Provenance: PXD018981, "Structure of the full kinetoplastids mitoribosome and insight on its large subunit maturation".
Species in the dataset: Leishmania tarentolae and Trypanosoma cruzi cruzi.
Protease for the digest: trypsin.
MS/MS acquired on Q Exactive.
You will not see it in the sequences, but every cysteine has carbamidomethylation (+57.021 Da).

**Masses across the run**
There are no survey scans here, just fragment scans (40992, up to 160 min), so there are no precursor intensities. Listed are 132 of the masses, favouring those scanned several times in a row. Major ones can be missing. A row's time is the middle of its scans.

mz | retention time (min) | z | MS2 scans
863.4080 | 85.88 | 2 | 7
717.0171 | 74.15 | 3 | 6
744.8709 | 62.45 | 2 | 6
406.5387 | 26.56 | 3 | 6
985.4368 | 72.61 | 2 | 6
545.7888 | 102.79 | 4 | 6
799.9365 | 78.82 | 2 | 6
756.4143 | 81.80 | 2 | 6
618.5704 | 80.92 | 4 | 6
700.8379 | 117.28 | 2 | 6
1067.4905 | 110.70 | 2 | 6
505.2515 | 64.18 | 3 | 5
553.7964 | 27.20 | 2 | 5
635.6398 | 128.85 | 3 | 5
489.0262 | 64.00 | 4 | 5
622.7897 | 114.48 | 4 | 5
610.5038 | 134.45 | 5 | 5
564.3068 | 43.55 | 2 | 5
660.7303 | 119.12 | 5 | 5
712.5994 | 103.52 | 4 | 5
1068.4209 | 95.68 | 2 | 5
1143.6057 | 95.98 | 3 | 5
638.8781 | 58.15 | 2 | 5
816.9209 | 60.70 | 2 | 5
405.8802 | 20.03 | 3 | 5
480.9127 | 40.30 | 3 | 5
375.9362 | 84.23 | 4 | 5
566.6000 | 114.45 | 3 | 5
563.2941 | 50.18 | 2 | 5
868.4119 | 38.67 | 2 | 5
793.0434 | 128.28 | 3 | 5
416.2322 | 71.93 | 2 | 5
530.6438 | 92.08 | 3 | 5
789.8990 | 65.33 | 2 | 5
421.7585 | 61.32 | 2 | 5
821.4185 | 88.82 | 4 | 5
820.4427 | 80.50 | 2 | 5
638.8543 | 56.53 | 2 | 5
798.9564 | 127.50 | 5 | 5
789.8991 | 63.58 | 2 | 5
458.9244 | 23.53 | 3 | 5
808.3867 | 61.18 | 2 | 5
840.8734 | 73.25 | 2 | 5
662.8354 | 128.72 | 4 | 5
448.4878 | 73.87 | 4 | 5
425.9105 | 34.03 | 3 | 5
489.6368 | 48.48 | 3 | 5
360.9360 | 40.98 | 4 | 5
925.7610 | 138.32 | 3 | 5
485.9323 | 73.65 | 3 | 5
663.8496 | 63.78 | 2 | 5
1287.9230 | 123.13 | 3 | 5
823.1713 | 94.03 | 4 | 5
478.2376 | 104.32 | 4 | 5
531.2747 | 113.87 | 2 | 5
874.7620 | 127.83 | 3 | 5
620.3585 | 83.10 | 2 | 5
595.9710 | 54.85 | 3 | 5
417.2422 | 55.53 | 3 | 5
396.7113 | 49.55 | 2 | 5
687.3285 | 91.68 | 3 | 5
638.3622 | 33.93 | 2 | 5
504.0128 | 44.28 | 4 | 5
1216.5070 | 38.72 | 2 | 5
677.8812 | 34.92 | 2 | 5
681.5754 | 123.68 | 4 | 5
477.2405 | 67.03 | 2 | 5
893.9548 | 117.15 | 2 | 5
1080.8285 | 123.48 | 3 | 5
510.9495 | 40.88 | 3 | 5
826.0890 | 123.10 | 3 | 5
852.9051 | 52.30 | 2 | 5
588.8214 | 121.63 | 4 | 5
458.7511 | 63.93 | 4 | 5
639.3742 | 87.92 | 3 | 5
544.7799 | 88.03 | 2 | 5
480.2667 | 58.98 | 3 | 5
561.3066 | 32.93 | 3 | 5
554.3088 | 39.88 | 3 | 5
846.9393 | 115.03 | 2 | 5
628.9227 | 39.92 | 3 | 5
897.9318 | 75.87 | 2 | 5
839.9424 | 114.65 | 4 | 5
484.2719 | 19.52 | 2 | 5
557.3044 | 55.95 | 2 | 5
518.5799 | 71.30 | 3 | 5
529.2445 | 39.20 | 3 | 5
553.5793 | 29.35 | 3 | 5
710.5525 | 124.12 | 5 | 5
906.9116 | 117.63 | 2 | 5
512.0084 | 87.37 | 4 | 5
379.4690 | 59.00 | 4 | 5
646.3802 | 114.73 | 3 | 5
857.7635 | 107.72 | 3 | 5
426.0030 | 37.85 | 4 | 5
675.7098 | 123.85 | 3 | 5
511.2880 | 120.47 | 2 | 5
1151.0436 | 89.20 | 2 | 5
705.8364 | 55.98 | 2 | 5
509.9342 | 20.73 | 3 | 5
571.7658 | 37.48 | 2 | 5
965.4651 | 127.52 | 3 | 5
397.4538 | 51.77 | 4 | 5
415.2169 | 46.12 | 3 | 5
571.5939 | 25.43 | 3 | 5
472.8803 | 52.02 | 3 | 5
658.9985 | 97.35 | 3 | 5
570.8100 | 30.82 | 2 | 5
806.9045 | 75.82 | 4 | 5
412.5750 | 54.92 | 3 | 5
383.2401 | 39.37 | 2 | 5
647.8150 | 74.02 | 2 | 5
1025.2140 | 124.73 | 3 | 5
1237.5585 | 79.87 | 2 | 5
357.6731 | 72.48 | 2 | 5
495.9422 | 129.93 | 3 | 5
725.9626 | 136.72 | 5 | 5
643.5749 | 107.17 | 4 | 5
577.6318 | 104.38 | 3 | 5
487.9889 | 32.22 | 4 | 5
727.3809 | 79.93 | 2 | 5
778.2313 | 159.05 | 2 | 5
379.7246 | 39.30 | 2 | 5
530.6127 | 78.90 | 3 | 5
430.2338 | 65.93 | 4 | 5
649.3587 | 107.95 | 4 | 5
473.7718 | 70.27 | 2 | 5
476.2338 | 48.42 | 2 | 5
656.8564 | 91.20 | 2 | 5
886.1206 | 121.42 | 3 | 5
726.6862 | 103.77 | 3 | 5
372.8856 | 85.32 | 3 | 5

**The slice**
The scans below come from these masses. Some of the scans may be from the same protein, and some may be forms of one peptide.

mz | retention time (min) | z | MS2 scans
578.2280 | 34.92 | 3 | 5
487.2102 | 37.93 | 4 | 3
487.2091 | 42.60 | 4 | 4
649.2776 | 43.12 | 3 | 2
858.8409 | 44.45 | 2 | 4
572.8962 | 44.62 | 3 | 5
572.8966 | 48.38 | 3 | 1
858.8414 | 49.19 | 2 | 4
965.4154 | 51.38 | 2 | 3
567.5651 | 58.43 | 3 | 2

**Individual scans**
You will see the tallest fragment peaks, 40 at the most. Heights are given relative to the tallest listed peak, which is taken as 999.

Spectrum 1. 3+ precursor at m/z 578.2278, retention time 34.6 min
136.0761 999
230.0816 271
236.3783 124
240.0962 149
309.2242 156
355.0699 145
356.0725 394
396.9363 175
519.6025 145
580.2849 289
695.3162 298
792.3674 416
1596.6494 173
Fragment annotation:
| m/z | ion |
|---|---|
| 136.0761 | Imm-Y |
| 580.2849 | y4 |
| 695.3162 | y5 |
| 792.3674 | y6 |
Putative peptide: YM(ox)GHSM(ox)SDPDNQYR
Posterior probability: 60%
Could also be: something unlisted (confidence 40%)

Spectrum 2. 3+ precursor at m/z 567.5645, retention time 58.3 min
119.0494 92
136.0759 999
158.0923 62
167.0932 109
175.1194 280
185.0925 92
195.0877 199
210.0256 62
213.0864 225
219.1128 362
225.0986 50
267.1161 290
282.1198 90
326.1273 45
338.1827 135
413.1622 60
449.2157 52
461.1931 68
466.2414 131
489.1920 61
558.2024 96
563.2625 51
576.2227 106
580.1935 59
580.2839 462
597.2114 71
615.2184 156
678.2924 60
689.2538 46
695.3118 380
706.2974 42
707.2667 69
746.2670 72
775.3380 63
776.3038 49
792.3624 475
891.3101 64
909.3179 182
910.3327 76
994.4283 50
Fragment annotation:
| m/z | ion |
|---|---|
| 136.0759 | Imm-Y |
| 158.0923 | y1-NH3 |
| 167.0932 | int(GH-CO) |
| 175.1194 | y1 |
| 185.0925 | int(DP-CO) |
| 195.0877 | int(GH) |
| 213.0864 | int(DP) |
| 225.0986 | int(HS) |
| 267.1161 | a2 |
| 282.1198 | int(GHS) |
| 326.1273 | int(MGH) |
| 338.1827 | y2 |
| 413.1622 | int(MGHS) |
| 449.2157 | y3-NH3 |
| 466.2414 | y3 |
| 489.1920 | b4 |
| 563.2625 | y4-NH3 |
| 576.2227 | b5 |
| 580.2839 | y4 |
| 678.2924 | y5-NH3 |
| 689.2538 | b6-H2O |
| 695.3118 | y5 |
| 707.2667 | b6 |
| 775.3380 | y6-NH3 |
| 792.3624 | y6 |
| 891.3101 | b8-H2O |
| 909.3179 | b8 |
| 994.4283 | y8 |
Putative peptide: YMGHSMSDPDNQYR
Posterior probability: 99%

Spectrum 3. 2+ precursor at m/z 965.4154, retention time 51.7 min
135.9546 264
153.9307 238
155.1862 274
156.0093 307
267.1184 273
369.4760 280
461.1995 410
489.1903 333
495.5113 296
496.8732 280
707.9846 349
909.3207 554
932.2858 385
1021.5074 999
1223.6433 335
Compared with scan 2, the neutral mass is about 229.14 Da heavier. Recurring here: that scan's b4 and b8. Moved by the same mass: scan 2's y6 to 1021.5074 (y8 here).
Fragment annotation:
| m/z | ion |
|---|---|
| 267.1184 | a2 |
| 461.1995 | a4 |
| 489.1903 | b4 |
| 909.3207 | b8 |
| 1021.5074 | y8 |
Putative peptide: YMGHSMSDPDNQYRTK
Posterior probability: 60%
Could also be: something unlisted (confidence 40%)

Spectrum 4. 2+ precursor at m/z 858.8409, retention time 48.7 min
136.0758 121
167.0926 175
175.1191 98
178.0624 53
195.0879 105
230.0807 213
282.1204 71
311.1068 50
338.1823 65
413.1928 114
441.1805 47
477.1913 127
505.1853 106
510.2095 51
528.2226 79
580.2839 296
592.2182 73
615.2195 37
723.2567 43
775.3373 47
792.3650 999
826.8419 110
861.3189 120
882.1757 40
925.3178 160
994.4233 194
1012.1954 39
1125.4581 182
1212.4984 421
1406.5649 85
Compared with scan 2, this peptide measures about 16.00 Da heavier. The peaks in common include that scan's y1, y2, y4, y6 and y8. Moved by the same mass: scan 2's b4 to 505.1853, b5 to 592.2182, b6 to 723.2567, b8 to 925.3178.
Fragment annotation:
| m/z | ion |
|---|---|
| 136.0758 | Imm-Y |
| 167.0926 | int(GH-CO) |
| 175.1191 | y1 |
| 195.0879 | int(GH) |
| 282.1204 | int(GHS) |
| 311.1068 | b2 |
| 338.1823 | y2 |
| 477.1913 | a4 |
| 505.1853 | b4 |
| 528.2226 | b5-CH4SO |
| 580.2839 | y4 |
| 592.2182 | b5 |
| 723.2567 | b6 |
| 775.3373 | y6-NH3 |
| 792.3650 | y6 |
| 826.8419 | p-CH4SO(2+) |
| 861.3189 | b8-CH4SO |
| 925.3178 | b8 |
| 994.4233 | y8 |
| 1125.4581 | y9 |
| 1212.4984 | y10 |
| 1406.5649 | y12 |
Putative peptide: YM(ox)GHSMSDPDNQYR
Posterior probability: 99%

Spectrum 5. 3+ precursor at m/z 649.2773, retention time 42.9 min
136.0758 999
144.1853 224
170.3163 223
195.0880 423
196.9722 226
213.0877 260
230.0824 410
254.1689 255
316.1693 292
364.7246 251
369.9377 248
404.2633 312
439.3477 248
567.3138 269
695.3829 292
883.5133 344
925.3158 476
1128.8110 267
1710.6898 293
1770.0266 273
Fragment annotation:
| m/z | ion |
|---|---|
| 136.0758 | Imm-Y |
| 404.2633 | y3 |
| 567.3138 | y4 |
| 695.3829 | y5 |
| 925.3158 | b8 |
Putative peptide: YMGHSM(ox)SDPDNQYRTK
Posterior probability: 45%
Could also be: YM(ox)GHSMSDPDNQYRTK (confidence 45%)
Positional isomers that this scan does not fully resolve.

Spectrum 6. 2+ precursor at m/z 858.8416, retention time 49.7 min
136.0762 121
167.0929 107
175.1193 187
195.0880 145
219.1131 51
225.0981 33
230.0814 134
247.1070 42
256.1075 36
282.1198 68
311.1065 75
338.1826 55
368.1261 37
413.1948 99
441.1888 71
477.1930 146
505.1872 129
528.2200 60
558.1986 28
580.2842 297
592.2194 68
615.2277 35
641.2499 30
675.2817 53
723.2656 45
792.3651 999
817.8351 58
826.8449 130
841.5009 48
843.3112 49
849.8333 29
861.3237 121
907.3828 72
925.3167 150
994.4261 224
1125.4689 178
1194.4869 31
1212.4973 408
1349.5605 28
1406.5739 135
Same precursor as scan 4. The peaks in common include scan 4's y1, y2, y4, y6, y8, y9, y10 and y12.
Fragment annotation:
| m/z | ion |
|---|---|
| 136.0762 | Imm-Y |
| 167.0929 | int(GH-CO) |
| 175.1193 | y1 |
| 195.0880 | int(GH) |
| 225.0981 | int(HS) |
| 247.1070 | b2-CH4SO |
| 282.1198 | int(GHS) |
| 311.1065 | b2 |
| 338.1826 | y2 |
| 368.1261 | b3 |
| 441.1888 | b4-CH4SO |
| 477.1930 | a4 |
| 505.1872 | b4 |
| 528.2200 | b5-CH4SO |
| 580.2842 | y4 |
| 592.2194 | b5 |
| 675.2817 | y11(2+) |
| 723.2656 | b6 |
| 792.3651 | y6 |
| 826.8449 | p-CH4SO(2+) |
| 849.8333 | p-H2O(2+) |
| 861.3237 | b8-CH4SO |
| 925.3167 | b8 |
| 994.4261 | y8 |
| 1125.4689 | y9 |
| 1194.4869 | y10-H2O |
| 1212.4973 | y10 |
| 1349.5605 | y11 |
| 1406.5739 | y12 |
Putative peptide: YM(ox)GHSMSDPDNQYR
Posterior probability: 99%

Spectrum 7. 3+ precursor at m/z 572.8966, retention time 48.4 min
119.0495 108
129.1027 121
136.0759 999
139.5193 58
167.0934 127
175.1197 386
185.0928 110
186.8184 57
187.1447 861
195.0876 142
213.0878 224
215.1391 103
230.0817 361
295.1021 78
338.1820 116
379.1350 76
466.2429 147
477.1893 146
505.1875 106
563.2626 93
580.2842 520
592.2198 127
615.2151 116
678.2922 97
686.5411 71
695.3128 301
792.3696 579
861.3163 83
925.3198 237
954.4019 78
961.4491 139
Same neutral mass as scan 6, in a different charge state. Recurring here: scan 6's b4, b5, b8, y1, y2, y4 and y6.
Fragment annotation:
| m/z | ion |
|---|---|
| 136.0759 | Imm-Y |
| 167.0934 | int(GH-CO) |
| 175.1197 | y1 |
| 185.0928 | int(DP-CO) |
| 195.0876 | int(GH) |
| 213.0878 | int(DP) |
| 338.1820 | y2 |
| 466.2429 | y3 |
| 477.1893 | a4 |
| 505.1875 | b4 |
| 563.2626 | y4-NH3 |
| 580.2842 | y4 |
| 592.2198 | b5 |
| 678.2922 | y5-NH3 |
| 695.3128 | y5 |
| 792.3696 | y6 |
| 861.3163 | b8-CH4SO |
| 925.3198 | b8 |
Putative peptide: YM(ox)GHSMSDPDNQYR
Posterior probability: 95%

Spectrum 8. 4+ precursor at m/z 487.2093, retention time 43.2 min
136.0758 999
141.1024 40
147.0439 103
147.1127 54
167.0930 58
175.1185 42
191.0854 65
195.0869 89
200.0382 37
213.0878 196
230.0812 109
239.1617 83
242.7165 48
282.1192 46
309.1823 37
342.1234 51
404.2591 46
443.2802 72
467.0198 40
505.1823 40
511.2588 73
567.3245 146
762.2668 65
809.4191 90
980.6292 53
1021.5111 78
Compared with scan 6, the neutral mass is about 229.14 Da heavier. The peaks in common include scan 6's b4. Moved by the same mass: scan 6's y1 to 404.2591 (y3 here), y2 to 567.3245 (y4 here), y4 to 809.4191 (y6 here), y6 to 1021.5111 (y8 here).
Fragment annotation:
| m/z | ion |
|---|---|
| 136.0758 | Imm-Y |
| 147.1127 | y1 |
| 167.0930 | int(GH-CO) |
| 195.0869 | int(GH) |
| 213.0878 | int(DP) |
| 282.1192 | int(GHS) |
| 342.1234 | int(M(ox)GH) |
| 404.2591 | y3 |
| 505.1823 | b4 |
| 511.2588 | y8(2+) |
| 567.3245 | y4 |
| 809.4191 | y6 |
| 1021.5111 | y8 |
Putative peptide: YM(ox)GHSMSDPDNQYRTK
Posterior probability: 50%
Could also be: YMGHSM(ox)SDPDNQYRTK (confidence 35%)
Positional isomers that this scan does not fully resolve.

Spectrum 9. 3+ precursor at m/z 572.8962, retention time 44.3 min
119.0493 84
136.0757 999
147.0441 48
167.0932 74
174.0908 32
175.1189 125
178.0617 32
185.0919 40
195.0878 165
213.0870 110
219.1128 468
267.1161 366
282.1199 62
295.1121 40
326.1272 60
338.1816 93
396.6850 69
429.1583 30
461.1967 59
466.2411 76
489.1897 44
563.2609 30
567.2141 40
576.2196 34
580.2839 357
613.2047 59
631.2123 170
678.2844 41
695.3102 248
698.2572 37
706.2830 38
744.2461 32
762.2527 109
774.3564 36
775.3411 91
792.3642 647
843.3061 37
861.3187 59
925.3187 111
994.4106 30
Same neutral mass as scan 4, in a different charge state, but 4 min earlier. A modification may sit on another residue here, which would move the fragments between the two sites. Shared peaks include scan 4's b8, y1, y2, y4 and y6.
Fragment annotation:
| m/z | ion |
|---|---|
| 136.0757 | Imm-Y |
| 167.0932 | int(GH-CO) |
| 175.1189 | y1 |
| 185.0919 | int(DP-CO) |
| 195.0878 | int(GH) |
| 213.0870 | int(DP) |
| 267.1161 | a2 |
| 282.1199 | int(GHS) |
| 295.1121 | b2 |
| 326.1272 | int(MGH) |
| 338.1816 | y2 |
| 396.6850 | y6(2+) |
| 429.1583 | int(GHSM(ox)) |
| 461.1967 | a4 |
| 466.2411 | y3 |
| 489.1897 | b4 |
| 563.2609 | y4-NH3 |
| 576.2196 | b5 |
| 580.2839 | y4 |
| 678.2844 | y5-NH3 |
| 695.3102 | y5 |
| 774.3564 | y6-H2O |
| 775.3411 | y6-NH3 |
| 792.3642 | y6 |
| 861.3187 | b8-CH4SO |
| 925.3187 | b8 |
Putative peptide: YMGHSM(ox)SDPDNQYR
Posterior probability: 99%

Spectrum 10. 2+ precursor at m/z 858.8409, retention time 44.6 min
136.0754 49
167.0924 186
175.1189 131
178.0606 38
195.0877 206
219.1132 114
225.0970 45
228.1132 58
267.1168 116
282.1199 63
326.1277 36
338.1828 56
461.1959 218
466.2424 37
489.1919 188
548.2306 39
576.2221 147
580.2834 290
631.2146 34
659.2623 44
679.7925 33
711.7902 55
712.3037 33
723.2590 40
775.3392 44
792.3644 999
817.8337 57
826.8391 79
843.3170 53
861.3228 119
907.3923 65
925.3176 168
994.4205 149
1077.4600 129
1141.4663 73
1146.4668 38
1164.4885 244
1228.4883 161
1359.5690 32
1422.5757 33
Same precursor as scan 4, but 4 min earlier. A modification may sit on another residue here, which would move the fragments between the two sites. Recurring here: scan 4's b6, b8, y1, y2, y4, y6 and y8.
Fragment annotation:
| m/z | ion |
|---|---|
| 136.0754 | Imm-Y |
| 167.0924 | int(GH-CO) |
| 175.1189 | y1 |
| 195.0877 | int(GH) |
| 225.0970 | int(HS) |
| 267.1168 | a2 |
| 282.1199 | int(GHS) |
| 326.1277 | int(MGH) |
| 338.1828 | y2 |
| 461.1959 | a4 |
| 466.2424 | y3 |
| 489.1919 | b4 |
| 548.2306 | a5 |
| 576.2221 | b5 |
| 580.2834 | y4 |
| 659.2623 | b6-CH4SO |
| 679.7925 | y12-CH4SO(2+) |
| 711.7902 | y12(2+) |
| 723.2590 | b6 |
| 775.3392 | y6-NH3 |
| 792.3644 | y6 |
| 826.8391 | p-CH4SO(2+) |
| 861.3228 | b8-CH4SO |
| 907.3923 | y7 |
| 925.3176 | b8 |
| 994.4205 | y8 |
| 1077.4600 | y9-CH4SO |
| 1141.4663 | y9 |
| 1164.4885 | y10-CH4SO |
| 1228.4883 | y10 |
| 1422.5757 | y12 |
Putative peptide: YMGHSM(ox)SDPDNQYR
Posterior probability: 99%

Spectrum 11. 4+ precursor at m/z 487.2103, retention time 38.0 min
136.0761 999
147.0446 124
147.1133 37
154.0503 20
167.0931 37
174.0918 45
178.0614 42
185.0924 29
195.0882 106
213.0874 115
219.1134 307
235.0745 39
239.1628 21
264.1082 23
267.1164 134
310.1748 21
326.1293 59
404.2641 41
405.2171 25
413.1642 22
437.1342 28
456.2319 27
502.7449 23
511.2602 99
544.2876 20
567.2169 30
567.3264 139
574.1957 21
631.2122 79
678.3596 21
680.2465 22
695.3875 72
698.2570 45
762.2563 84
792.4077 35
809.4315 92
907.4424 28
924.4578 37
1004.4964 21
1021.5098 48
Relative to scan 6, the neutral mass is about 229.14 Da heavier. Shifted by that mass: scan 6's y1 to 404.2641 (y3 here), y2 to 567.3264 (y4 here), y4 to 809.4315 (y6 here), y6 to 1021.5098 (y8 here).
Fragment annotation:
| m/z | ion |
|---|---|
| 136.0761 | Imm-Y |
| 147.1133 | y1 |
| 167.0931 | int(GH-CO) |
| 185.0924 | int(DP-CO) |
| 195.0882 | int(GH) |
| 213.0874 | int(DP) |
| 235.0745 | int(SM(ox)) |
| 267.1164 | a2 |
| 326.1293 | int(MGH) |
| 404.2641 | y3 |
| 405.2171 | y6(2+) |
| 413.1642 | int(MGHS) |
| 437.1342 | int(SM(ox)SD) |
| 502.7449 | y8-NH3(2+) |
| 511.2602 | y8(2+) |
| 567.3264 | y4 |
| 678.3596 | y5-NH3 |
| 695.3875 | y5 |
| 792.4077 | y6-NH3 |
| 809.4315 | y6 |
| 924.4578 | y7 |
| 1021.5098 | y8 |
Putative peptide: YMGHSM(ox)SDPDNQYRTK
Posterior probability: 60%
Could also be: YM(ox)GHSMSDPDNQYRTK (confidence 30%)
Positional isomers that this scan does not fully resolve.

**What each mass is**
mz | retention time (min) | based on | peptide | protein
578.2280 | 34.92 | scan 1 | YM(ox)GHSM(ox)SDPDNQYR (uncertain) | pyruvate dehydrogenase (acetyl-transferring) (A0A640KF87), if the peptide is right
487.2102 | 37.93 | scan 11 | YMGHSM(ox)SDPDNQYRTK (site uncertain) | pyruvate dehydrogenase (acetyl-transferring) (A0A640KF87)
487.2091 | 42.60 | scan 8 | YM(ox)GHSMSDPDNQYRTK (site uncertain) | pyruvate dehydrogenase (acetyl-transferring) (A0A640KF87)
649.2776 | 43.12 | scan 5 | YMGHSM(ox)SDPDNQYRTK (site uncertain) | pyruvate dehydrogenase (acetyl-transferring) (A0A640KF87)
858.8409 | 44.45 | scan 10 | YMGHSM(ox)SDPDNQYR | pyruvate dehydrogenase (acetyl-transferring) (A0A640KF87)
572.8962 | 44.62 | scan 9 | YMGHSM(ox)SDPDNQYR | pyruvate dehydrogenase (acetyl-transferring) (A0A640KF87)
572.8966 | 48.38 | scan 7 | YM(ox)GHSMSDPDNQYR | pyruvate dehydrogenase (acetyl-transferring) (A0A640KF87)
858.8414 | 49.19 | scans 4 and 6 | YM(ox)GHSMSDPDNQYR | pyruvate dehydrogenase (acetyl-transferring) (A0A640KF87)
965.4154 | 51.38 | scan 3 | YMGHSMSDPDNQYRTK (uncertain) | pyruvate dehydrogenase (acetyl-transferring) (A0A640KF87), if the peptide is right
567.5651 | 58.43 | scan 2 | YMGHSMSDPDNQYR | pyruvate dehydrogenase (acetyl-transferring) (A0A640KF87)

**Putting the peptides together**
- Scans 2, 4, 5, 6, 7, 8, 9, 10 and 11: 2 peptides of pyruvate dehydrogenase (acetyl-transferring) (LtaPh_1813400, A0A640KF87). These scans cover residues 280-295 of its 378 residues. Scans 1 and 3 may belong here too.